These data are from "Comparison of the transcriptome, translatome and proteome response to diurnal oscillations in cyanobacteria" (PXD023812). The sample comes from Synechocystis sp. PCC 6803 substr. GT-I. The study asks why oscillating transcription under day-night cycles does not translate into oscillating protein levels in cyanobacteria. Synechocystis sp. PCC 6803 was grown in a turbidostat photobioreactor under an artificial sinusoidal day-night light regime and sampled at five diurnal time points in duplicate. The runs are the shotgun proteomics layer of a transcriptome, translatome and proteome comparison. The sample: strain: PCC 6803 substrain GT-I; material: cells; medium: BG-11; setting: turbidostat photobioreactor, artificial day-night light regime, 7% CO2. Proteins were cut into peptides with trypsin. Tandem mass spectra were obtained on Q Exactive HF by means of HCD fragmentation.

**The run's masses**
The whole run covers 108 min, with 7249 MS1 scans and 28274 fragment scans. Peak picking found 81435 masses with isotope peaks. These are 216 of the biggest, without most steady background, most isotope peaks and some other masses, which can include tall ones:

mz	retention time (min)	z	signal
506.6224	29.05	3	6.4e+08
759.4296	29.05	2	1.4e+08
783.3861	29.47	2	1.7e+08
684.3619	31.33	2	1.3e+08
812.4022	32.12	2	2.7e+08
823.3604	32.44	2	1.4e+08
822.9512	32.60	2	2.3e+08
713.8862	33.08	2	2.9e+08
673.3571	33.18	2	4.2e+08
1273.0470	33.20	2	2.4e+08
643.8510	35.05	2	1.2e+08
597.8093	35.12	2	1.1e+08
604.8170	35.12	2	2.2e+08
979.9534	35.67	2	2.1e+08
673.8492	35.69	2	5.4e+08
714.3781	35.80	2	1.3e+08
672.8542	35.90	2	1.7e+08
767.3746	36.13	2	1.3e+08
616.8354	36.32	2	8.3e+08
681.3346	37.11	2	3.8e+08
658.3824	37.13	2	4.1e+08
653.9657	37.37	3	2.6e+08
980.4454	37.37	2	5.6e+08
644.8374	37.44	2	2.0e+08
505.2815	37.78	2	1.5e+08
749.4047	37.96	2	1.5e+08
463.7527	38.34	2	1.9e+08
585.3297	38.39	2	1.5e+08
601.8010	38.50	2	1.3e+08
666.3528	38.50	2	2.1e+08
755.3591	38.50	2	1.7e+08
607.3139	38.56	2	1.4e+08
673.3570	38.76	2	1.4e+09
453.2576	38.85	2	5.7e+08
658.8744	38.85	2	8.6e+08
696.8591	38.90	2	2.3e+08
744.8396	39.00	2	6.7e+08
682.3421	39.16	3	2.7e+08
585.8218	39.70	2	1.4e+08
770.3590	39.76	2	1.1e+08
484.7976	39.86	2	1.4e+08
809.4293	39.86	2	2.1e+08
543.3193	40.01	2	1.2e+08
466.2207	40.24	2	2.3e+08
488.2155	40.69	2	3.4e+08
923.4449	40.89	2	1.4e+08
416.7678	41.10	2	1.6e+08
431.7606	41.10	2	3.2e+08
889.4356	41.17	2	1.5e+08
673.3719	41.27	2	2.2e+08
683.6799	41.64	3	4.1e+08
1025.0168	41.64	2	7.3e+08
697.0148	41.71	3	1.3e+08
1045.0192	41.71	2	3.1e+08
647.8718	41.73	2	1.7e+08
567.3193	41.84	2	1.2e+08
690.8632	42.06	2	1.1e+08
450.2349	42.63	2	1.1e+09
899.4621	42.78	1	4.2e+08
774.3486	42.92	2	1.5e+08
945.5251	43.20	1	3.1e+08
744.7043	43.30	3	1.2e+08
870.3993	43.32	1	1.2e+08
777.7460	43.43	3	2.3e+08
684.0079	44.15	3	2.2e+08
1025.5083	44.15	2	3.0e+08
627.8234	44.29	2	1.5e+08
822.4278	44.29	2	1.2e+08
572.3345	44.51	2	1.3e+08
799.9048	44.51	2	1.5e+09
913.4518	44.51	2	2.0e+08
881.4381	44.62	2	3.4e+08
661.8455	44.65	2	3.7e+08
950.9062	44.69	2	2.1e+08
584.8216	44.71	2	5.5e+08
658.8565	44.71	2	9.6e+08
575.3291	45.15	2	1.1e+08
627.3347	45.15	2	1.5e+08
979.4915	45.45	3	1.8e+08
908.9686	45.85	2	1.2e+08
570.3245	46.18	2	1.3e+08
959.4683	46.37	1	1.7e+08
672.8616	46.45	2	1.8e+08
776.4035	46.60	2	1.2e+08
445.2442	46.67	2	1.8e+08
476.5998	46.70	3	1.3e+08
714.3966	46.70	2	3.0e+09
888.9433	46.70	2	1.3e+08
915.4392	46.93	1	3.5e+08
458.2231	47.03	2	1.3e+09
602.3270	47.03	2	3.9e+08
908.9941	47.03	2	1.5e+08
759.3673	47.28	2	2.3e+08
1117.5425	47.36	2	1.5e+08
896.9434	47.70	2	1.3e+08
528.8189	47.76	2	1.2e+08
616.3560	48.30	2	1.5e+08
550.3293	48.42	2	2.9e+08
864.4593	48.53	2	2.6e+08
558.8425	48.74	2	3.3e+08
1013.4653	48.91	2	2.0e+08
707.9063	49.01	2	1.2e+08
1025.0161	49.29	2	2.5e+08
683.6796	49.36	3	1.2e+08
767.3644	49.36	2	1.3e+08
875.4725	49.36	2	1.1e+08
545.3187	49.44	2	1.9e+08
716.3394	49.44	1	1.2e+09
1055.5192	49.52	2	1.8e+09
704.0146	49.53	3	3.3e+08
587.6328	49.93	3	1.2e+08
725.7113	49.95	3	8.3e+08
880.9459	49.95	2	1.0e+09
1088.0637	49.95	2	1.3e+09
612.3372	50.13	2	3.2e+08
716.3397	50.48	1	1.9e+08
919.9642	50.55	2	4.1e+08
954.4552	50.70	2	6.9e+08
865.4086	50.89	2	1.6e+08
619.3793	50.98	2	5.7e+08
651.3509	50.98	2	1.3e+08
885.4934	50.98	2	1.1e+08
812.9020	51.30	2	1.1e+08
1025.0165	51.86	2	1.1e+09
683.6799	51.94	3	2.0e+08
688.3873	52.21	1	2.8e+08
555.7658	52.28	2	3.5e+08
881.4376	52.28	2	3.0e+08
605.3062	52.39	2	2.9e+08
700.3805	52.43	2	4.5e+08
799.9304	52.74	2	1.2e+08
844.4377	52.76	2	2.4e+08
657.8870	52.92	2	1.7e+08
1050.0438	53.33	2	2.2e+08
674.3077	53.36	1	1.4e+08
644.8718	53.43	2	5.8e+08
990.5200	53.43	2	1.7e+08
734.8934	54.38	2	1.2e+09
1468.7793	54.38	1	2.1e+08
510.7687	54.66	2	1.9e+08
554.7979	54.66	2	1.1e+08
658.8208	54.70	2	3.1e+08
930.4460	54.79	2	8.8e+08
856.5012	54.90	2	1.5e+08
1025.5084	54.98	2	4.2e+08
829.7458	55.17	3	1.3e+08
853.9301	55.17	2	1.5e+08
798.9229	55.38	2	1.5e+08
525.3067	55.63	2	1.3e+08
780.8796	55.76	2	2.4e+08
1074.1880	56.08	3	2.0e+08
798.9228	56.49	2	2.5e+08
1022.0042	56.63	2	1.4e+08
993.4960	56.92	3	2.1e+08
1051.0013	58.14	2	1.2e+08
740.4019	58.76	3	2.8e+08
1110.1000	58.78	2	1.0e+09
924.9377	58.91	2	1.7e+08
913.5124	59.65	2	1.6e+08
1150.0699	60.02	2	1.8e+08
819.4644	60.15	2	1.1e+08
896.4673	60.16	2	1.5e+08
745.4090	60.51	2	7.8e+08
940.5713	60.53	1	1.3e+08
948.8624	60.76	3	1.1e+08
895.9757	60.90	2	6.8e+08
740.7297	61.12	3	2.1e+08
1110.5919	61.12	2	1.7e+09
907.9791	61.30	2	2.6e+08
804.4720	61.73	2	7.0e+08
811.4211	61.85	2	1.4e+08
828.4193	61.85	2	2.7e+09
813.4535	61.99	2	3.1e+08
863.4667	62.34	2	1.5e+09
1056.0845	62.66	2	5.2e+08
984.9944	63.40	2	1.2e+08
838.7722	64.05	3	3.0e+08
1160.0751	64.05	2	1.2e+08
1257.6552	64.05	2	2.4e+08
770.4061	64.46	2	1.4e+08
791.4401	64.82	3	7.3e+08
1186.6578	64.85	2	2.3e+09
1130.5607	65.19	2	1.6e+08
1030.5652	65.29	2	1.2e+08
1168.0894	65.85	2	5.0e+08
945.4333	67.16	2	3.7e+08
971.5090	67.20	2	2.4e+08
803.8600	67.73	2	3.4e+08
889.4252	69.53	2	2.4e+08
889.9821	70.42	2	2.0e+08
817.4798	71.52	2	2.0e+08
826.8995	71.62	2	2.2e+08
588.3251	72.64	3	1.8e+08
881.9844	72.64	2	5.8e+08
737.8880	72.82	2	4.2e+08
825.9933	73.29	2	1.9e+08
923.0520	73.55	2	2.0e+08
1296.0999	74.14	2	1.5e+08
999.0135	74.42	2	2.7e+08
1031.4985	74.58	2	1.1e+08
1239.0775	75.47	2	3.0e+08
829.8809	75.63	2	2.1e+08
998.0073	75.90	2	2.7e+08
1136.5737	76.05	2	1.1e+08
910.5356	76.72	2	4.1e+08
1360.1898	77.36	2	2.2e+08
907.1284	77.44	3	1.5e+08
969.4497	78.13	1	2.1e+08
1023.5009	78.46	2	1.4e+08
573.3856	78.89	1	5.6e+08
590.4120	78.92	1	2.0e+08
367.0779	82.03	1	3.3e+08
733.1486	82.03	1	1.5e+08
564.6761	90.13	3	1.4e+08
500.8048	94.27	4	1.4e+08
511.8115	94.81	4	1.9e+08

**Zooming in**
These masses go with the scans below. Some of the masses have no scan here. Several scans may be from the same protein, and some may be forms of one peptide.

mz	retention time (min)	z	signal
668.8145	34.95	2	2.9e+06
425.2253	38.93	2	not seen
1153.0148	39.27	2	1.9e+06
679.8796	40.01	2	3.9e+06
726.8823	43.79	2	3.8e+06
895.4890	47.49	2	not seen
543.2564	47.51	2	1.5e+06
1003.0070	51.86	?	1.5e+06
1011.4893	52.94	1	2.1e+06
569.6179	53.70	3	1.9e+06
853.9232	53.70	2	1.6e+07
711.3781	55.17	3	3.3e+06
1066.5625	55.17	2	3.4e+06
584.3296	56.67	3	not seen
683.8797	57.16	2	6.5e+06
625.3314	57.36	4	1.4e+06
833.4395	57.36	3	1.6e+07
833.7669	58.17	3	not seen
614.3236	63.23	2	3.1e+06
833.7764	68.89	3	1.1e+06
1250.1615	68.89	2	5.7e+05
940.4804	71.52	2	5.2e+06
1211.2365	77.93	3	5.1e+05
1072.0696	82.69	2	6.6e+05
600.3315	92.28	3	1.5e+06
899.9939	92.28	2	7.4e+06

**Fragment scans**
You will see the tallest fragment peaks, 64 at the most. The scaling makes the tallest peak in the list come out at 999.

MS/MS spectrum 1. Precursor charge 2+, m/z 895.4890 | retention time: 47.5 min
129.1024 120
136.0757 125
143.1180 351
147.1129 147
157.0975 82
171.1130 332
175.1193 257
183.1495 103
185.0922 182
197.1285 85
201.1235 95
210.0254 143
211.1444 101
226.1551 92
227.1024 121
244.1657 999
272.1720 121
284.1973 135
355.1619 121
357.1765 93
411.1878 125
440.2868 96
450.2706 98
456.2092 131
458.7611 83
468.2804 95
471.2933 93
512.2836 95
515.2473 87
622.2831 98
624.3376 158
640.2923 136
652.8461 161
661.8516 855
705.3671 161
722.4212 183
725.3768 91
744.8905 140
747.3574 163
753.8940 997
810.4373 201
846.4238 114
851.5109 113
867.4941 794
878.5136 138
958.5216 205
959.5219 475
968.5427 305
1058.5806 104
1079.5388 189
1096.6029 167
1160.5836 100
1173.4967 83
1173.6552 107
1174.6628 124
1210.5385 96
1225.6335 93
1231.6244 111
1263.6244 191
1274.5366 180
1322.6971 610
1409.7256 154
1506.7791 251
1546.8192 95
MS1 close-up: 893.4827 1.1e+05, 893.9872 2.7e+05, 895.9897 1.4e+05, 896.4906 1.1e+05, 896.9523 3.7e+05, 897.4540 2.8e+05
Proposed peptide: IGLPSPEQTPGEINIPK
ID confidence: almost certain
Could also be: none close
Protein: Sll0867 protein (sll0867, P73573)
Fragment annotation: y1-H2O at 129.1024 | a2 at 143.1180 | y1 at 147.1129 | int(PS-CO) at 157.0975 | b2 at 171.1130 | int(LP-CO) at 183.1495 | int(PS) at 185.0922 | int(LP) at 211.1444 | y2-H2O at 226.1551 | int(PE) at 227.1024 | y2 at 244.1657 | b3 at 284.1973 | int(PEQ) at 355.1619 | int(EIN) at 357.1765 | int(PSPE) at 411.1878 | a5 at 440.2868 | b5-H2O at 450.2706 | int(PEQT) at 456.2092 | b5 at 468.2804 | y4 at 471.2933 | int(PGEINI) at 624.3376 | int(PSPEQT) at 640.2923 | y12-H2O²⁺ at 652.8461 | y12²⁺ at 661.8516 | y13²⁺ at 705.3671 | y14-H2O²⁺ at 744.8905 | y14²⁺ at 753.8940 | y15²⁺ at 810.4373 | y8 at 867.4941 | y9 at 968.5427 | y10 at 1096.6029 | y11 at 1225.6335 | y12 at 1322.6971 | y13 at 1409.7256 | y14 at 1506.7791 | b15 at 1546.8192

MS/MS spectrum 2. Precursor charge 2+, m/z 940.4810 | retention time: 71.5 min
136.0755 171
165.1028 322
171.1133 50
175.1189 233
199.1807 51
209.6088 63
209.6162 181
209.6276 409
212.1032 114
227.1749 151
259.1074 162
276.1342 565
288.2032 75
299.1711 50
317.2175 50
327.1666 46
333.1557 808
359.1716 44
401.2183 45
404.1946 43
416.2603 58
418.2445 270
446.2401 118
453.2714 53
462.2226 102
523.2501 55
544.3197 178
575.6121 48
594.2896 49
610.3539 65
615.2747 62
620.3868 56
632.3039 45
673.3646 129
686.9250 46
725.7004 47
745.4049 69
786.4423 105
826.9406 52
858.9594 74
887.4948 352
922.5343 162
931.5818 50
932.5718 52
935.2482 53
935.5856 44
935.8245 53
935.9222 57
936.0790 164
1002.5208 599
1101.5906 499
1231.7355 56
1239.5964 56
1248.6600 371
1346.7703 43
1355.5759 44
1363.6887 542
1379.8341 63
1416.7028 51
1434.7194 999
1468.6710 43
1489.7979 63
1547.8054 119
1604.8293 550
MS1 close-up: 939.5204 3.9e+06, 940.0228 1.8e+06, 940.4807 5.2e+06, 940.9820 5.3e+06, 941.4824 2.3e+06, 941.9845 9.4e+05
Proposed peptide: FQGIADFVDTLEQLQR
ID confidence: almost certain
Could also be: none close
Protein: Transcriptional repressor NrdR (nrdR, Q55622)
Fragment annotation: int(GI) at 171.1133 | y1 at 175.1189 | b2-NH3 at 259.1074 | b2 at 276.1342 | int(QGI) at 299.1711 | b3 at 333.1557 | y3 at 416.2603 | a4 at 418.2445 | b4 at 446.2401 | y4 at 544.3197 | b6-NH3 at 615.2747 | b6 at 632.3039 | y5 at 673.3646 | y6 at 786.4423 | y7 at 887.4948 | y8 at 1002.5208 | y9 at 1101.5906 | y10 at 1248.6600 | y11 at 1363.6887 | y12-H2O at 1416.7028 | y12 at 1434.7194 | y13 at 1547.8054 | y14 at 1604.8293

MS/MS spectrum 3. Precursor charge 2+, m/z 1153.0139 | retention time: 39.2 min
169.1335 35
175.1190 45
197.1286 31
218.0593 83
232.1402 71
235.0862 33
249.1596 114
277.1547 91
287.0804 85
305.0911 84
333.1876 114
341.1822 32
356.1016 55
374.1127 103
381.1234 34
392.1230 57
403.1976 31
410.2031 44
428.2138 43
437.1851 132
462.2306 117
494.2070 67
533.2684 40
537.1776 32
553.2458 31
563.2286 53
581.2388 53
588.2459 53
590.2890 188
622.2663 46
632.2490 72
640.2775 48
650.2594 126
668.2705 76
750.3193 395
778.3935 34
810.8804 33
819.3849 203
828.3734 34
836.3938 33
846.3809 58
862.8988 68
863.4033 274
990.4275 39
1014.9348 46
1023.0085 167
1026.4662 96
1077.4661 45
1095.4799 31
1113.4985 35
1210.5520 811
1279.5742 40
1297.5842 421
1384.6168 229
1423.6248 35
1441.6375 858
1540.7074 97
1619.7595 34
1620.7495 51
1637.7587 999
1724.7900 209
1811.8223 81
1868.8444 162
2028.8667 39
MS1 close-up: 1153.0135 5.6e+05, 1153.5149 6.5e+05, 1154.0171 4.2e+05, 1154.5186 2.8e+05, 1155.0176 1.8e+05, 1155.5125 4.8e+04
Proposed peptide: YLC[+57.0215]GSSPVGSSPSYIC[+57.0215]GAETGR
ID confidence: almost certain
Could also be: none close
Protein: Slr1232 protein (slr1232, P73477)
Fragment annotation: int(PV-CO) at 169.1335 | y1 at 175.1190 | int(PV) at 197.1286 | int(C[+57.0215]G) at 218.0593 | y2 at 232.1402 | a2 at 249.1596 | b2 at 277.1547 | int(C[+57.0215]GS-H2O) at 287.0804 | int(C[+57.0215]GS) at 305.0911 | y3 at 333.1876 | int(SPVG) at 341.1822 | int(C[+57.0215]GSS) at 392.1230 | int(PVGSS) at 428.2138 | b3 at 437.1851 | y4 at 462.2306 | b4 at 494.2070 | y5 at 533.2684 | a5 at 553.2458 | b5-H2O at 563.2286 | b5 at 581.2388 | y6 at 590.2890 | a6 at 640.2775 | b6-H2O at 650.2594 | b6 at 668.2705 | y7 at 750.3193 | y16²⁺ at 819.3849 | b8-H2O at 846.3809 | y17²⁺ at 862.8988 | y8 at 863.4033 | b10-H2O at 990.4275 | y20²⁺ at 1014.9348 | y9 at 1026.4662 | b11-H2O at 1077.4661 | b11 at 1095.4799 | y10 at 1113.4985 | y11 at 1210.5520 | y12 at 1297.5842 | y13 at 1384.6168 | y14-H2O at 1423.6248 | y14 at 1441.6375 | y15 at 1540.7074 | y16-H2O at 1619.7595 | y16-H2O+i at 1620.7495 | y16 at 1637.7587 | y17 at 1724.7900 | y18 at 1811.8223 | y19 at 1868.8444 | y20 at 2028.8667

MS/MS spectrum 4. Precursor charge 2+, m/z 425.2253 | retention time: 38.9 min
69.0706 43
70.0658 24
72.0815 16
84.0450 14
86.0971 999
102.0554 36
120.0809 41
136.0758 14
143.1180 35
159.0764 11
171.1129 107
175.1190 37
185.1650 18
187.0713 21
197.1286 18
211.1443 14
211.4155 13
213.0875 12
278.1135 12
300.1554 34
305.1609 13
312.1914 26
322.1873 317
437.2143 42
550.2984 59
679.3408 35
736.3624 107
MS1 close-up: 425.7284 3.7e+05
Proposed peptide: IGELDFR
ID confidence: almost certain
Could also be: none close
Protein: Zeta-carotene desaturase (crtQ, P74306)
Fragment annotation: immonium E-H2O at 84.0450 | immonium L/I at 86.0971 | immonium E at 102.0554 | immonium F at 120.0809 | a2 at 143.1180 | int(GE-CO) at 159.0764 | b2 at 171.1129 | y1 at 175.1190 | int(GE) at 187.0713 | b3 at 300.1554 | y2-NH3 at 305.1609 | y2 at 322.1873 | y3 at 437.2143 | y4 at 550.2984 | y5 at 679.3408 | y6 at 736.3624

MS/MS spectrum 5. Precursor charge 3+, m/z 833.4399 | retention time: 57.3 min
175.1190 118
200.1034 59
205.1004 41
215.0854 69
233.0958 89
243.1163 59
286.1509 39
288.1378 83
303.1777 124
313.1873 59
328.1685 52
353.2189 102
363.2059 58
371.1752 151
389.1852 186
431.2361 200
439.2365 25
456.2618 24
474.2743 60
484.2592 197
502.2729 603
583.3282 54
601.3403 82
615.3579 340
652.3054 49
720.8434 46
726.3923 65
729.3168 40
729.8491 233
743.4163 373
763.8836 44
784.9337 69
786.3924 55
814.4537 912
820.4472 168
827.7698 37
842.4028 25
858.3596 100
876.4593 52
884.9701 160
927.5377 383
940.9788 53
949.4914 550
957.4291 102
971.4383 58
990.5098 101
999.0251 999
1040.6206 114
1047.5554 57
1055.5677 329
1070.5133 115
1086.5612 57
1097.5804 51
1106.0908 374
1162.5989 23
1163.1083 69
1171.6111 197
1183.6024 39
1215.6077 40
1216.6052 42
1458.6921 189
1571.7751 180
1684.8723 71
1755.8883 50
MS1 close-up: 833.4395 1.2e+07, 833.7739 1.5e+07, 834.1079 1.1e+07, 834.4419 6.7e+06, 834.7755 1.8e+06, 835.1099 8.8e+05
Proposed peptide: GVMTLVEEARENELIAQLAQQR
ID confidence: almost certain
Could also be: none close
Protein: Uncharacterized sugar kinase slr0537 (slr0537, Q55480)
Fragment annotation: y1 at 175.1190 | int(AQ) at 200.1034 | int(MT-CO) at 205.1004 | int(MT-H2O) at 215.0854 | int(MT) at 233.0958 | y2-NH3 at 286.1509 | b3 at 288.1378 | y2 at 303.1777 | int(IAQ) at 313.1873 | b4-H2O at 371.1752 | b4 at 389.1852 | y3 at 431.2361 | a5 at 474.2743 | b5-H2O at 484.2592 | b5 at 502.2729 | b6-H2O at 583.3282 | b6 at 601.3403 | y5 at 615.3579 | b13-H2O²⁺ at 720.8434 | y6-NH3 at 726.3923 | b13²⁺ at 729.8491 | y6 at 743.4163 | y13²⁺ at 784.9337 | b14²⁺ at 786.3924 | y7 at 814.4537 | y14²⁺ at 820.4472 | prec-NH3³⁺ at 827.7698 | y15-NH3²⁺ at 876.4593 | y15²⁺ at 884.9701 | y8 at 927.5377 | y16-NH3²⁺ at 940.9788 | y16²⁺ at 949.4914 | b18-NH3²⁺ at 990.5098 | b18²⁺ at 999.0251 | y9 at 1040.6206 | y18²⁺ at 1055.5677 | b10 at 1086.5612 | y19-NH3²⁺ at 1097.5804 | y19²⁺ at 1106.0908 | b21²⁺ at 1162.5989 | y20-NH3²⁺ at 1163.1083 | y20²⁺ at 1171.6111 | b11 at 1215.6077 | b11+i at 1216.6052 | b13 at 1458.6921 | b14 at 1571.7751 | b15 at 1684.8723 | b16 at 1755.8883

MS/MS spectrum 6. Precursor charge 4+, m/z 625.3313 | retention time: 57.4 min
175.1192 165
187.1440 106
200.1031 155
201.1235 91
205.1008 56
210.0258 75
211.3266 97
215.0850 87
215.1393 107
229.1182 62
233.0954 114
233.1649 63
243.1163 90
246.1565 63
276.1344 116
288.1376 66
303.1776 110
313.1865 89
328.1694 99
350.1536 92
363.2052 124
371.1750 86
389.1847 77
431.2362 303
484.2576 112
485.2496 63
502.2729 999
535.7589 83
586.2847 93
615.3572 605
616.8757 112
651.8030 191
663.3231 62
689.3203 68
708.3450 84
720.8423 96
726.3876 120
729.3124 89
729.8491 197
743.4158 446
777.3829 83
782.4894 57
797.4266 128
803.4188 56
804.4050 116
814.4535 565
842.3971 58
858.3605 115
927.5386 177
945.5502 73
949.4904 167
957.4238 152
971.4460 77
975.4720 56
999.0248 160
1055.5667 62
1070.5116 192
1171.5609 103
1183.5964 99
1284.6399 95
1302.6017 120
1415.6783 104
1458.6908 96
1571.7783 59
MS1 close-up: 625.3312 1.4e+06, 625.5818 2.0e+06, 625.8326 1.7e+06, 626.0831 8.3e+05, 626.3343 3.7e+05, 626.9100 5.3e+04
The same neutral mass as scan 5, in a different charge state and at about the same time. Recurring here: scan 5's y2, y3, y5, y6, y7, y8, y16²⁺ and y18²⁺.
Proposed peptide: GVMTLVEEARENELIAQLAQQR
ID confidence: almost certain
Could also be: none close
Protein: Uncharacterized sugar kinase slr0537 (slr0537, Q55480)
Fragment annotation: y1 at 175.1192 | int(TL-CO) at 187.1440 | int(AQ) at 200.1031 | int(VE-CO) at 201.1235 | int(MT-CO) at 205.1008 | int(MT-H2O) at 215.0850 | int(TL) at 215.1393 | int(VE) at 229.1182 | int(MT) at 233.0954 | b3 at 288.1376 | y2 at 303.1776 | int(IAQ) at 313.1865 | b4-H2O at 371.1750 | b4 at 389.1847 | y3 at 431.2362 | b5-H2O at 484.2576 | y4-NH3 at 485.2496 | b5 at 502.2729 | y5 at 615.3572 | b13-H2O²⁺ at 720.8423 | y6-NH3 at 726.3876 | b13²⁺ at 729.8491 | y6 at 743.4158 | b14-H2O²⁺ at 777.3829 | y7-NH3 at 797.4266 | y7 at 814.4535 | y8 at 927.5386 | y16²⁺ at 949.4904 | b18²⁺ at 999.0248 | y18²⁺ at 1055.5667 | b13 at 1458.6908 | b14 at 1571.7783

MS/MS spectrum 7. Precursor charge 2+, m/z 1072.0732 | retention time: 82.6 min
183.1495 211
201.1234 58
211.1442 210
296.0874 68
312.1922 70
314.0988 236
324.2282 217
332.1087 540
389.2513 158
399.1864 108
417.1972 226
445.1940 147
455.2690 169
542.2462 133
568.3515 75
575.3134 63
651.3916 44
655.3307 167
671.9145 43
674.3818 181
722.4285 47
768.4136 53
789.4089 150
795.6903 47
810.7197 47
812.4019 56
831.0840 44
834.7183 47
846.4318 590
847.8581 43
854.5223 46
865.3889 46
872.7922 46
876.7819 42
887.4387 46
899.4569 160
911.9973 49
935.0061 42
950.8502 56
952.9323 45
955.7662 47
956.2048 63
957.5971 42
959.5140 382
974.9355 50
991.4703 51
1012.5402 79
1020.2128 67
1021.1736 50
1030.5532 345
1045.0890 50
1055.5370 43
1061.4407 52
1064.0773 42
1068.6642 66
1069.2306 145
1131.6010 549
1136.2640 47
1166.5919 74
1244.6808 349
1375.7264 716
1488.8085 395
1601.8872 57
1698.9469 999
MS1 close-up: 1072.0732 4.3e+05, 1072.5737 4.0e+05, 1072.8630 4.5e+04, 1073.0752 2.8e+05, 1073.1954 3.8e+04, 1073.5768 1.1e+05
Proposed peptide: ESDIPIIMLTALGDVADRIT
ID confidence: almost certain
Could also be: none close
Protein: Probable transcriptional regulator ycf27 (slr0947, P74314)
Fragment annotation: int(IP-CO) at 183.1495 | int(IP) at 211.1442 | b3-H2O at 314.0988 | int(IPI) at 324.2282 | b3 at 332.1087 | y3 at 389.2513 | a4 at 417.1972 | b4 at 445.1940 | int(PIIM) at 455.2690 | b5 at 542.2462 | int(PIIML) at 568.3515 | y5 at 575.3134 | b6 at 655.3307 | y6 at 674.3818 | b7 at 768.4136 | y7 at 789.4089 | y8 at 846.4318 | b8 at 899.4569 | y9 at 959.5140 | b9 at 1012.5402 | y10 at 1030.5532 | y11 at 1131.6010 | y12 at 1244.6808 | y13 at 1375.7264 | y14 at 1488.8085 | y15 at 1601.8872 | y16 at 1698.9469

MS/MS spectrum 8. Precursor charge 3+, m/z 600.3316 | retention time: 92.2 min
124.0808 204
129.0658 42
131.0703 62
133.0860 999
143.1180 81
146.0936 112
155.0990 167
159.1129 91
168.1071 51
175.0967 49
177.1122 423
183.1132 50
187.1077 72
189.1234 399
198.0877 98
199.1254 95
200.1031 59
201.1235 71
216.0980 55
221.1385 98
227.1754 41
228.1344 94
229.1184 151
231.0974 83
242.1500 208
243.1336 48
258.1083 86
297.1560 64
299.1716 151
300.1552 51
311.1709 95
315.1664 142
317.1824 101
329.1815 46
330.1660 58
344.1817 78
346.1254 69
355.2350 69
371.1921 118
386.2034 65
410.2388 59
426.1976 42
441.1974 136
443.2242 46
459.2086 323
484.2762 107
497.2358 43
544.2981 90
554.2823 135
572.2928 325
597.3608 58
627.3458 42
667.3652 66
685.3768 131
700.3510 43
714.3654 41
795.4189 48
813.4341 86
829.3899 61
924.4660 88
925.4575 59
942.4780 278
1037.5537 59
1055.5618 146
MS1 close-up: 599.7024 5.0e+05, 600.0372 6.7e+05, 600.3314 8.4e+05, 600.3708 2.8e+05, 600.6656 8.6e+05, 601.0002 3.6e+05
Proposed peptide: LDTEILQEILQSVQAV
ID confidence: almost certain
Could also be: none close
Protein: Uncharacterized sugar kinase slr0537 (slr0537, Q55480)
Fragment annotation: y2 at 189.1234 | a2 at 201.1235 | b2 at 229.1184 | int(QSV-H2O) at 297.1560 | y3-H2O at 299.1716 | y3-NH3 at 300.1552 | int(LQS-H2O) at 311.1709 | int(QSV) at 315.1664 | y3 at 317.1824 | int(LQS) at 329.1815 | b3 at 330.1660 | int(TEI) at 344.1817 | int(DTE) at 346.1254 | int(ILQ) at 355.2350 | int(LQE) at 371.1921 | int(SVQA) at 386.2034 | b4-H2O at 441.1974 | int(QSVQ) at 443.2242 | b4 at 459.2086 | int(EILQ) at 484.2762 | a5 at 544.2981 | b5-H2O at 554.2823 | b5 at 572.2928 | b6-H2O at 667.3652 | b6 at 685.3768 | b7-H2O at 795.4189 | b7 at 813.4341 | b8-H2O at 924.4660 | b8-NH3 at 925.4575 | b8 at 942.4780 | b9-H2O at 1037.5537 | b9 at 1055.5618

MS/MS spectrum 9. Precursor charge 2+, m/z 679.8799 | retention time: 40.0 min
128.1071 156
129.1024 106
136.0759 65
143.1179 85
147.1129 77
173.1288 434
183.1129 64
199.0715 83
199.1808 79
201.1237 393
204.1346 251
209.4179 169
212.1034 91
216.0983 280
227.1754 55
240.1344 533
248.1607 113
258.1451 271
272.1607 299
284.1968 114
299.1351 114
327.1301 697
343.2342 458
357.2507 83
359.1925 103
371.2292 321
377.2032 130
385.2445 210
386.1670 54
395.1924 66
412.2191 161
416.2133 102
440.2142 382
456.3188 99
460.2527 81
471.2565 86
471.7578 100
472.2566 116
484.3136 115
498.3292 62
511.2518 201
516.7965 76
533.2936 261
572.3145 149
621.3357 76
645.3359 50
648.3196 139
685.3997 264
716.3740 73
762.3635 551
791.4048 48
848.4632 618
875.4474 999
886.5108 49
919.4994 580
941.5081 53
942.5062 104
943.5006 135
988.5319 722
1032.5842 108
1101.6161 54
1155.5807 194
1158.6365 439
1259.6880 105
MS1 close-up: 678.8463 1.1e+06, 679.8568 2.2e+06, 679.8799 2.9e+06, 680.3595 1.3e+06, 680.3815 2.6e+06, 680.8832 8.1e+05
Proposed peptide: VTGLIINDGVETK
ID confidence: almost certain
Could also be: none close
Protein: Zeta-carotene desaturase (crtQ, P74306)
Fragment annotation: y1-H2O at 129.1024 | y1 at 147.1129 | a2 at 173.1288 | b2-H2O at 183.1129 | int(LI-CO) at 199.1808 | b2 at 201.1237 | int(LI) at 227.1754 | b3-H2O at 240.1344 | y2 at 248.1607 | b3 at 258.1451 | int(TGL) at 272.1607 | int(GLI) at 284.1968 | a4 at 343.2342 | y3-H2O at 359.1925 | b4 at 371.2292 | y3 at 377.2032 | int(TGLI) at 385.2445 | int(NDGV) at 386.1670 | a5 at 456.3188 | b5 at 484.3136 | y5 at 533.2936 | y12-H2O²⁺ at 621.3357 | y6 at 648.3196 | y7 at 762.3635 | y8 at 875.4474 | y9 at 988.5319 | y10 at 1101.6161 | y11 at 1158.6365 | y12 at 1259.6880

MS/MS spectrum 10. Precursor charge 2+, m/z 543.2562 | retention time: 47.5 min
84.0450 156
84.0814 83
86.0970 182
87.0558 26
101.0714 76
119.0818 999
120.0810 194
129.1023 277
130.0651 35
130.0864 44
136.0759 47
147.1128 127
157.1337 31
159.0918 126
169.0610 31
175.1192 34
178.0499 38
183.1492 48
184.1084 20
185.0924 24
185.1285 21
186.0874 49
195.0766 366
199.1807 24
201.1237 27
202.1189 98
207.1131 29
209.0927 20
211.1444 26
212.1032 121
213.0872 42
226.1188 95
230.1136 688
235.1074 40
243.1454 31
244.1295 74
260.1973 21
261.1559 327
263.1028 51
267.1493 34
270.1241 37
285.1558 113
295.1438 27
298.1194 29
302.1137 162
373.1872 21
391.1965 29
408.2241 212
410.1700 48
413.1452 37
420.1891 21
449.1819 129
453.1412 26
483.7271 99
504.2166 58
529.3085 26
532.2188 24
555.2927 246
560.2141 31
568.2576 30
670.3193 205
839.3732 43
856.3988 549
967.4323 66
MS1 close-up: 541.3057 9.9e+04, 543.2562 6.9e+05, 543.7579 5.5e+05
Proposed peptide: TQWDFFNK
ID confidence: almost certain
Could also be: none close
Protein: Zeta-carotene desaturase (crtQ, P74306)
Fragment annotation: immonium Q-NH3 at 84.0450 | immonium K-NH3 at 84.0814 | immonium N at 87.0558 | immonium Q at 101.0714 | immonium F at 120.0810 | y1-H2O at 129.1023 | y1-NH3 at 130.0864 | y1 at 147.1128 | immonium W at 159.0918 | a2 at 202.1189 | b2-H2O at 212.1032 | b2-NH3 at 213.0872 | b2 at 230.1136 | int(DF-CO) at 235.1074 | y2-H2O at 243.1454 | y2-NH3 at 244.1295 | y2 at 261.1559 | int(DF) at 263.1028 | int(FF-CO) at 267.1493 | int(FF) at 295.1438 | int(WD) at 302.1137 | y3-NH3 at 391.1965 | y3 at 408.2241 | int(DFF) at 410.1700 | y6-NH3²⁺ at 420.1891 | int(WDF) at 449.1819 | y7-H2O²⁺ at 483.7271 | y4 at 555.2927 | y5 at 670.3193 | y6-NH3 at 839.3732 | y6 at 856.3988 | y7-NH3 at 967.4323

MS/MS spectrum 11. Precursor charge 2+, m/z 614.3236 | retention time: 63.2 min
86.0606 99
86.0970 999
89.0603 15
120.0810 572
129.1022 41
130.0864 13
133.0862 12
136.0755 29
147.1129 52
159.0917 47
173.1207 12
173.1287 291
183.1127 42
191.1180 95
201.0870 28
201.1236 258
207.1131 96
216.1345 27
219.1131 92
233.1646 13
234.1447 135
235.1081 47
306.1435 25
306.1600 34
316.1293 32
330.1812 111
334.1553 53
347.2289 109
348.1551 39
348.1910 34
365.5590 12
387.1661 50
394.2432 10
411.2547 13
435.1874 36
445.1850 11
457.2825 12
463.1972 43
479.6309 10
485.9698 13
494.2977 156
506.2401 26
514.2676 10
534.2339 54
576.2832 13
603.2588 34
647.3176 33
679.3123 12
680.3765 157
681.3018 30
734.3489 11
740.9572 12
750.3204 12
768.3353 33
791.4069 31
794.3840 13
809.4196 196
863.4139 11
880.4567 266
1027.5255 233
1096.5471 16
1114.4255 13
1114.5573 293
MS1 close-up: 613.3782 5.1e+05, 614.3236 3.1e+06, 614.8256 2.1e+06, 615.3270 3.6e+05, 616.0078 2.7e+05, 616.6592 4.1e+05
Proposed peptide: ISFAEWFLSK
ID confidence: almost certain
Could also be: none close
Protein: Zeta-carotene desaturase (crtQ, P74306)
Fragment annotation: immonium L/I at 86.0970 | immonium F at 120.0810 | y1-H2O at 129.1022 | y1-NH3 at 130.0864 | y1 at 147.1129 | immonium W at 159.0917 | a2 at 173.1287 | b2-H2O at 183.1127 | int(FA-CO) at 191.1180 | int(AE) at 201.0870 | b2 at 201.1236 | int(SF-CO) at 207.1131 | y2-H2O at 216.1345 | int(FA) at 219.1131 | y2 at 234.1447 | int(SF) at 235.1081 | int(SFA) at 306.1435 | int(WF-CO) at 306.1600 | int(EW) at 316.1293 | b3-H2O at 330.1812 | int(WF) at 334.1553 | y3 at 347.2289 | int(FAE) at 348.1551 | b3 at 348.1910 | int(AEW) at 387.1661 | int(SFAE) at 435.1874 | int(EWF-H2O) at 445.1850 | int(EWF) at 463.1972 | y4 at 494.2977 | y8²⁺ at 514.2676 | int(FAEW) at 534.2339 | int(EWFL) at 576.2832 | y5 at 680.3765 | b6 at 734.3489 | y6-H2O at 791.4069 | y6 at 809.4196 | b7-H2O at 863.4139 | y7 at 880.4567 | y8 at 1027.5255 | y9-H2O at 1096.5471 | y9 at 1114.5573

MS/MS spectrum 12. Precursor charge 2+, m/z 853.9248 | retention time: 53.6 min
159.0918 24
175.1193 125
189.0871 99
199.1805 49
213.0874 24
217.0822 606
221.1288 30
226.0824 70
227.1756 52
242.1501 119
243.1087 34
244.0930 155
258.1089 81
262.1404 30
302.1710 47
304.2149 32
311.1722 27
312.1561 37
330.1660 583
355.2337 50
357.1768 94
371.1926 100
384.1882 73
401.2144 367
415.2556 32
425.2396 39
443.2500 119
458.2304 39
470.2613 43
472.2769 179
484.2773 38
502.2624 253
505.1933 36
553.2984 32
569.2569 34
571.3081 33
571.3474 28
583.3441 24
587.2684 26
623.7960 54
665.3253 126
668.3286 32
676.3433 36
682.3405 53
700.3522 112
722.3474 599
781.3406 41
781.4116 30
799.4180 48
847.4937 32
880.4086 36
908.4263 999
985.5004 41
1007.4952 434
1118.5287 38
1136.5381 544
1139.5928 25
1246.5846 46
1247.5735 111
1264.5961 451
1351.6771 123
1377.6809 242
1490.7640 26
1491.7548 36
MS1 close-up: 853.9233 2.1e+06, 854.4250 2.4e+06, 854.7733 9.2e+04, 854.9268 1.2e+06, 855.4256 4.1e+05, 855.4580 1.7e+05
Proposed peptide: SEILQEVWGYTPER
ID confidence: almost certain
Could also be: none close
Protein: Probable transcriptional regulator ycf27 (slr0947, P74314)
Fragment annotation: immonium W at 159.0918 | y1 at 175.1193 | a2 at 189.0871 | int(IL-CO) at 199.1805 | b2 at 217.0822 | int(IL) at 227.1756 | int(LQ) at 242.1501 | int(QE) at 258.1089 | a3 at 302.1710 | b3-H2O at 312.1561 | b3 at 330.1660 | int(ILQ) at 355.2337 | int(QEV) at 357.1768 | int(LQE) at 371.1926 | y3-NH3 at 384.1882 | y3 at 401.2144 | a4 at 415.2556 | b4-H2O at 425.2396 | b4 at 443.2500 | int(LQEV) at 470.2613 | int(EILQ) at 484.2773 | y4 at 502.2624 | b5-H2O at 553.2984 | b5 at 571.3081 | y10-H2O²⁺ at 623.7960 | y5 at 665.3253 | b6-H2O at 682.3405 | b6 at 700.3522 | y6 at 722.3474 | b7-H2O at 781.4116 | b7 at 799.4180 | y7 at 908.4263 | b8 at 985.5004 | y8 at 1007.4952 | y9-H2O at 1118.5287 | y9 at 1136.5381 | y10-H2O at 1246.5846 | y10-NH3 at 1247.5735 | y10 at 1264.5961 | y11 at 1377.6809 | y12 at 1490.7640 | y12+i at 1491.7548

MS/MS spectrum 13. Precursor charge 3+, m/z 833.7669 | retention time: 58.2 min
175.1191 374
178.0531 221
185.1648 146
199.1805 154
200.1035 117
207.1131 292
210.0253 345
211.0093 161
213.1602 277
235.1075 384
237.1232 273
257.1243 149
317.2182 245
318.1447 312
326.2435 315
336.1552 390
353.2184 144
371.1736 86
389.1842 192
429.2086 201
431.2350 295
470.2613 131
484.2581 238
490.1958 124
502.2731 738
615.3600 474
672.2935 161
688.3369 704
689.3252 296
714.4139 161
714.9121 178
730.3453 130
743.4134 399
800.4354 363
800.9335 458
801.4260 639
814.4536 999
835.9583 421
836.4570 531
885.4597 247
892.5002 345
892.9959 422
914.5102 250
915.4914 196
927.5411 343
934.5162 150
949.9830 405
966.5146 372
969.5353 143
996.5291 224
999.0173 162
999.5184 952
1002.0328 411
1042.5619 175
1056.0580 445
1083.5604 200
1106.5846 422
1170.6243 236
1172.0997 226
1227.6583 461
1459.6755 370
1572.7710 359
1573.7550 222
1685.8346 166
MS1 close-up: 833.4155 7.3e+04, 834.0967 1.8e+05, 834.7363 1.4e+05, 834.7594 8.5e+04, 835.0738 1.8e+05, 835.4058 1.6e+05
Against scan 5, the neutral mass is about 0.98 Da heavier. Recurring here: that scan's b4, b5, y1, y3, y5, y6, y7 and y8. Moved by the same mass, divided by the ion's charge: scan 5's b13 to 1459.6755, b13²⁺ to 730.3453, b14 to 1572.7710, b15 to 1685.8346, b18²⁺ to 999.5184.
Proposed peptide: GVMTLVEEAREN[+0.9840]ELIAQLAQQR
ID confidence: highly likely
Could also be: none close
Protein: Uncharacterized sugar kinase slr0537 (slr0537, Q55480)
Fragment annotation: y1 at 175.1191 | b4-H2O at 371.1736 | b4 at 389.1842 | y3 at 431.2350 | b5-H2O at 484.2581 | b5 at 502.2731 | y5 at 615.3600 | b13²⁺ at 730.3453 | y6 at 743.4134 | y7 at 814.4536 | y15²⁺ at 885.4597 | y8 at 927.5411 | y16²⁺ at 949.9830 | b18²⁺ at 999.5184 | y18²⁺ at 1056.0580 | y19²⁺ at 1106.5846 | y20²⁺ at 1172.0997 | b13 at 1459.6755 | b14 at 1572.7710 | b15 at 1685.8346

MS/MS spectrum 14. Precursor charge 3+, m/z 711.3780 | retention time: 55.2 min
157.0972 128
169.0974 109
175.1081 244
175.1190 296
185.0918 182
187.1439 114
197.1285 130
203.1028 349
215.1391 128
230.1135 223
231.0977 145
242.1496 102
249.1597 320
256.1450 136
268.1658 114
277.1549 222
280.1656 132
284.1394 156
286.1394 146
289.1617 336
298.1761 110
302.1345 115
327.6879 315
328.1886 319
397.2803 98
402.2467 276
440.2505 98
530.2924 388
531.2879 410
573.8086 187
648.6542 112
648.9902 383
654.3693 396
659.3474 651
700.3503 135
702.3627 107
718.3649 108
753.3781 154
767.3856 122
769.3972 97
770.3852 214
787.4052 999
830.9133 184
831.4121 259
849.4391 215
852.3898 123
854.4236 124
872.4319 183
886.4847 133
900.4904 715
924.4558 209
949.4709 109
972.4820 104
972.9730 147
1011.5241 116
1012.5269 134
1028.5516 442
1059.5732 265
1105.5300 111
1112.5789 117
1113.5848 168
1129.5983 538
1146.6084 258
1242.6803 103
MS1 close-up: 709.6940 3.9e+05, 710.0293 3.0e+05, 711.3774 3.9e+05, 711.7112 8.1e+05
Proposed peptide: TTTELTAATLTQLQQEINR
ID confidence: almost certain
Could also be: none close
Protein: PleD gene product (slr1657, P74658)
Fragment annotation: a2 at 175.1081 | y1 at 175.1190 | b2-H2O at 185.0918 | int(LT-CO) at 187.1439 | int(LT-H2O) at 197.1285 | b2 at 203.1028 | int(LT) at 215.1391 | int(TQ) at 230.1135 | int(TE) at 231.0977 | int(QL) at 242.1496 | b3-H2O at 286.1394 | y2 at 289.1617 | y3 at 402.2467 | y4 at 531.2879 | y5 at 659.3474 | b7-H2O at 700.3503 | b7 at 718.3649 | y6-H2O at 769.3972 | y6-NH3 at 770.3852 | y6 at 787.4052 | b9-H2O at 872.4319 | y7 at 900.4904 | y8-NH3 at 1011.5241 | y8-NH3+i at 1012.5269 | y8 at 1028.5516 | y9-NH3 at 1112.5789 | y9 at 1129.5983 | y10 at 1242.6803

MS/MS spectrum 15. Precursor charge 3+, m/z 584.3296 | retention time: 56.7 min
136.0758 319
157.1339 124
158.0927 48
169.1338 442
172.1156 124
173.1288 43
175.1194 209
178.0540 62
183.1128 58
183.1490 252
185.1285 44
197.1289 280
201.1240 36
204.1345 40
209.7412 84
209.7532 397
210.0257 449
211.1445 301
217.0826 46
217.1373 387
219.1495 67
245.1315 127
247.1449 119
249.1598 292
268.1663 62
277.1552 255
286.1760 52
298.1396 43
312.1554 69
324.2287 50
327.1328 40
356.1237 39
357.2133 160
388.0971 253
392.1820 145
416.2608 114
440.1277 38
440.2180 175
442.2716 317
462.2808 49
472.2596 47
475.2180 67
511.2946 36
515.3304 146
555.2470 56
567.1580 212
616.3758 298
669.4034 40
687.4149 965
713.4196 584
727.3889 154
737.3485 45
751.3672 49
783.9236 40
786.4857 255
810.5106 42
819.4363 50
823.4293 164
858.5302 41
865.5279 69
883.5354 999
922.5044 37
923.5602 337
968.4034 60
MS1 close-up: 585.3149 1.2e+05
Proposed peptide: IYYLDTVPVATVQLR
ID confidence: almost certain
Could also be: none close
Protein: Zeta-carotene desaturase (crtQ, P74306)
Fragment annotation: immonium Y at 136.0758 | y1-NH3 at 158.0927 | int(VP-CO) at 169.1338 | int(TV-CO) at 173.1288 | y1 at 175.1194 | int(TV-H2O) at 183.1128 | int(VP) at 197.1289 | int(TV) at 201.1240 | int(DT) at 217.0826 | a2 at 249.1598 | int(PVA) at 268.1663 | b2 at 277.1552 | int(YY) at 327.1328 | int(YLD) at 392.1820 | y3 at 416.2608 | b3 at 440.2180 | y8²⁺ at 442.2716 | y4 at 515.3304 | int(YYLD) at 555.2470 | y5 at 616.3758 | y6-H2O at 669.4034 | y6 at 687.4149 | b6-H2O at 751.3672 | y7 at 786.4857 | y8-H2O at 865.5279 | y8 at 883.5354

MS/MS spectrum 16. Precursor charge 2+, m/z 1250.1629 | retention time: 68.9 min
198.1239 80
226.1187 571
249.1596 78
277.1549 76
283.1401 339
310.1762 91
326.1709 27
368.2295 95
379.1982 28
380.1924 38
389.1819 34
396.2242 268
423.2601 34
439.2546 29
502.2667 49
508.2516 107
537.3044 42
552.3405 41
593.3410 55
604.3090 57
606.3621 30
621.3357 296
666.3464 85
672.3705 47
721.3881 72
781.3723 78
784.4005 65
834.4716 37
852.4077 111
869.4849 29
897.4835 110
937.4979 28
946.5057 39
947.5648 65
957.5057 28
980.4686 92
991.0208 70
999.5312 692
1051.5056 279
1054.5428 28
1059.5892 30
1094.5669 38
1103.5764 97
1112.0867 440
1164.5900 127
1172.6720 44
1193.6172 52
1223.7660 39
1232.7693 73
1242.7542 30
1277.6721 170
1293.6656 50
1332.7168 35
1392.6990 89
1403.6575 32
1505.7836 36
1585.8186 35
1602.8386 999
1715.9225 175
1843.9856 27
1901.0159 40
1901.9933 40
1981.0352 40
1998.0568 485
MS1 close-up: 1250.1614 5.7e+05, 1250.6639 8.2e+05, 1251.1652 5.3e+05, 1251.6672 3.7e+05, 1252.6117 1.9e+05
Proposed peptide: LYPQPGQLPLDLIAQADENLYK
ID confidence: almost certain
Could also be: none close
Protein: PleD gene product (slr1657, P74658)
Fragment annotation: int(PQ-CO) at 198.1239 | int(PQ) at 226.1187 | a2 at 249.1596 | b2 at 277.1549 | int(QPG) at 283.1401 | y2 at 310.1762 | int(PLD) at 326.1709 | int(PQPG) at 380.1924 | int(YPQ) at 389.1819 | int(PGQL) at 396.2242 | y3 at 423.2601 | int(LPLD) at 439.2546 | b4 at 502.2667 | int(PQPGQ) at 508.2516 | y4 at 537.3044 | int(PLDLI) at 552.3405 | int(PGQLPL) at 606.3621 | int(PQPGQL) at 621.3357 | y5 at 666.3464 | y6 at 781.3723 | b7 at 784.4005 | y7 at 852.4077 | a8 at 869.4849 | b8 at 897.4835 | y8 at 980.4686 | y18-NH3²⁺ at 991.0208 | y18²⁺ at 999.5312 | y9 at 1051.5056 | y20-NH3²⁺ at 1103.5764 | y20²⁺ at 1112.0867 | y10 at 1164.5900 | y21²⁺ at 1193.6172 | y11 at 1277.6721 | y12 at 1392.6990 | y13 at 1505.7836 | y14-NH3 at 1585.8186 | y14 at 1602.8386 | y15 at 1715.9225 | y16 at 1843.9856 | y17 at 1901.0159 | y18-NH3 at 1981.0352 | y18 at 1998.0568

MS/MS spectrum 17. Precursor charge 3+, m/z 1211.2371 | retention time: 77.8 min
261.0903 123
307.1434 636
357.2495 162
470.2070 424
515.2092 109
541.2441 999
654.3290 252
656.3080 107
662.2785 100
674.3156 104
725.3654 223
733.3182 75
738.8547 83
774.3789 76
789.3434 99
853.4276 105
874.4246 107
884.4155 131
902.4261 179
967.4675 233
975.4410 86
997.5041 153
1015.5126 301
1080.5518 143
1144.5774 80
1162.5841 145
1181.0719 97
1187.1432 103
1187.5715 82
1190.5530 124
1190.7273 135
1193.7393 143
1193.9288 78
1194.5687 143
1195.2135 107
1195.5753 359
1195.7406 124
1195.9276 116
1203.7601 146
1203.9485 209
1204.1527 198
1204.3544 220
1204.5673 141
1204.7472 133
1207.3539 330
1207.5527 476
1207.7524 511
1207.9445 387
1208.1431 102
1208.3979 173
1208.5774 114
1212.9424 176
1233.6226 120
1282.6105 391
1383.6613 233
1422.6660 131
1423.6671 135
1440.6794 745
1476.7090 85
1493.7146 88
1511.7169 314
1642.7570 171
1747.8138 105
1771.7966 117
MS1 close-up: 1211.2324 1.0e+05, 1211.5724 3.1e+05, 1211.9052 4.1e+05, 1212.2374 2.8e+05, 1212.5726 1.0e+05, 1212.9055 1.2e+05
Proposed peptide: EMLGSGVDLLFANEAEALEMAGTSDLNQAIAYC[+57.0215]K
ID confidence: almost certain
Could also be: none close
Protein: Uncharacterized sugar kinase slr0537 (slr0537, Q55480)
Fragment annotation: b2 at 261.0903 | y2 at 307.1434 | y3 at 470.2070 | y4 at 541.2441 | y5 at 654.3290 | b7-H2O at 656.3080 | b7 at 674.3156 | y6 at 725.3654 | b8 at 789.3434 | y7 at 853.4276 | b9-H2O at 884.4155 | b9 at 902.4261 | y8 at 967.4675 | b10-H2O at 997.5041 | b10 at 1015.5126 | y9 at 1080.5518 | b11-H2O at 1144.5774 | b11 at 1162.5841 | y10 at 1195.5753 | b12 at 1233.6226 | y11 at 1282.6105 | y12 at 1383.6613 | y13-H2O at 1422.6660 | y13-H2O+i at 1423.6671 | y13 at 1440.6794 | b14 at 1476.7090 | y14-H2O at 1493.7146 | y14 at 1511.7169 | y15 at 1642.7570 | b17 at 1747.8138 | y16 at 1771.7966

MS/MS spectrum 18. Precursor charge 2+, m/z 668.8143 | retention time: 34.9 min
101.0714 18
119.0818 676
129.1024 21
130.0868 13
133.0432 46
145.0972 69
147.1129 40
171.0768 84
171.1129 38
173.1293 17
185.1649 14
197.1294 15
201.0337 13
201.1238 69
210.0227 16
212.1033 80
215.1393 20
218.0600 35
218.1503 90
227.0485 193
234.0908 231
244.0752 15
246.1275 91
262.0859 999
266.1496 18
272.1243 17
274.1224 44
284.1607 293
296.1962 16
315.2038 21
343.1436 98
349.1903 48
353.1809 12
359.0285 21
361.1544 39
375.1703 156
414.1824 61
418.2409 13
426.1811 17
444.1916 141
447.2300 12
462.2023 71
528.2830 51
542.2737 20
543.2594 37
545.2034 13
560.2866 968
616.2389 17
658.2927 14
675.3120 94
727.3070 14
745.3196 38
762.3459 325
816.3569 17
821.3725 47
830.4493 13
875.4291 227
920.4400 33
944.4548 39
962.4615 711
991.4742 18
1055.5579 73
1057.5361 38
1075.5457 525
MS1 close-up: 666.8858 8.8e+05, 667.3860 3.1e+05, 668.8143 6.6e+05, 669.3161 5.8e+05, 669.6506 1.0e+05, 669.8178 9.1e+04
Proposed peptide: TC[+57.0215]LSLSDPNMAK
ID confidence: almost certain
Could also be: none close
Protein: Uncharacterized sugar kinase slr0537 (slr0537, Q55480)
Fragment annotation: y1-H2O at 129.1024 | y1-NH3 at 130.0868 | immonium C(cam) at 133.0432 | y1 at 147.1129 | y2-NH3 at 201.1238 | int(PN) at 212.1033 | y2 at 218.1503 | a2 at 234.0908 | b2-H2O at 244.0752 | int(C[+57.0215]L-CO) at 246.1275 | b2 at 262.0859 | int(C[+57.0215]L) at 274.1224 | int(PNM) at 343.1436 | y3 at 349.1903 | int(C[+57.0215]LS) at 361.1544 | b3 at 375.1703 | int(PNMA) at 414.1824 | b4-H2O at 444.1916 | b4 at 462.2023 | y5-NH3 at 543.2594 | y5 at 560.2866 | y6-NH3 at 658.2927 | y6 at 675.3120 | y7-NH3 at 745.3196 | y7 at 762.3459 | y8 at 875.4291 | y9-H2O at 944.4548 | y9 at 962.4615 | y10-H2O at 1057.5361 | y10 at 1075.5457

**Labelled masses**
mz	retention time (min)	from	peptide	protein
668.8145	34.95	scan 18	TC[+57.0215]LSLSDPNMAK	slr0537
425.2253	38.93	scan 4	IGELDFR	crtQ
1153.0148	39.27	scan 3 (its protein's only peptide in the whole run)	YLC[+57.0215]GSSPVGSSPSYIC[+57.0215]GAETGR	Slr1232 protein (P73477) (rests on one peptide)
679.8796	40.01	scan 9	VTGLIINDGVETK	crtQ
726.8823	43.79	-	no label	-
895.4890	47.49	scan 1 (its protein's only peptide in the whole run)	IGLPSPEQTPGEINIPK	Sll0867 protein (P73573) (rests on one peptide)
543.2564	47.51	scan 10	TQWDFFNK	crtQ
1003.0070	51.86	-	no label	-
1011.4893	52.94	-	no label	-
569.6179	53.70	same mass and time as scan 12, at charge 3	SEILQEVWGYTPER	Probable transcriptional regulator ycf27 (P74314)
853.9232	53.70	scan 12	SEILQEVWGYTPER	Probable transcriptional regulator ycf27 (P74314)
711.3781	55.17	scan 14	TTTELTAATLTQLQQEINR	PleD gene product (P74658)
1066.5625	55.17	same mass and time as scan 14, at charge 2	TTTELTAATLTQLQQEINR	PleD gene product (P74658)
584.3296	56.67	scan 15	IYYLDTVPVATVQLR	crtQ
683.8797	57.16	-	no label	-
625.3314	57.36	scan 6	GVMTLVEEARENELIAQLAQQR	slr0537
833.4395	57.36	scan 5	GVMTLVEEARENELIAQLAQQR	slr0537
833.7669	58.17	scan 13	GVMTLVEEAREN[+0.9840]ELIAQLAQQR	slr0537
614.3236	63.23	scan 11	ISFAEWFLSK	crtQ
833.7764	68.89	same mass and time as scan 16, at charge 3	LYPQPGQLPLDLIAQADENLYK	PleD gene product (P74658)
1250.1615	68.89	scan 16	LYPQPGQLPLDLIAQADENLYK	PleD gene product (P74658)
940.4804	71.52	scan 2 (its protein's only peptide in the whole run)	FQGIADFVDTLEQLQR	nrdR (rests on one peptide)
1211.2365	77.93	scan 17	EMLGSGVDLLFANEAEALEMAGTSDLNQAIAYC[+57.0215]K	slr0537
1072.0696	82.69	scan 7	ESDIPIIMLTALGDVADRIT	Probable transcriptional regulator ycf27 (P74314)
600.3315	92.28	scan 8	LDTEILQEILQSVQAV	slr0537
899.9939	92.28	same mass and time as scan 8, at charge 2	LDTEILQEILQSVQAV	slr0537

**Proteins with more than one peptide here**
- Scans 4, 9, 10, 11 and 15: 5 peptides of Zeta-carotene desaturase (crtQ, P74306). These scans cover residues 93-99, 155-164, 257-269 and 295-317 of its 489 residues.
- Scans 5, 6, 8, 13, 17 and 18: 4 peptides of Uncharacterized sugar kinase slr0537 (slr0537, Q55480). These scans cover residues 34-55, 187-198, 206-239 and 318-333 of its 333 residues.
- Scans 7 and 12: 2 peptides of Probable transcriptional regulator ycf27 (slr0947, P74314). These scans cover residues 65-84 and 173-186 of its 234 residues.
- Scans 14 and 16: 2 peptides of PleD gene product (slr1657, P74658). These scans cover residues 2-20 and 242-263 of its 275 residues.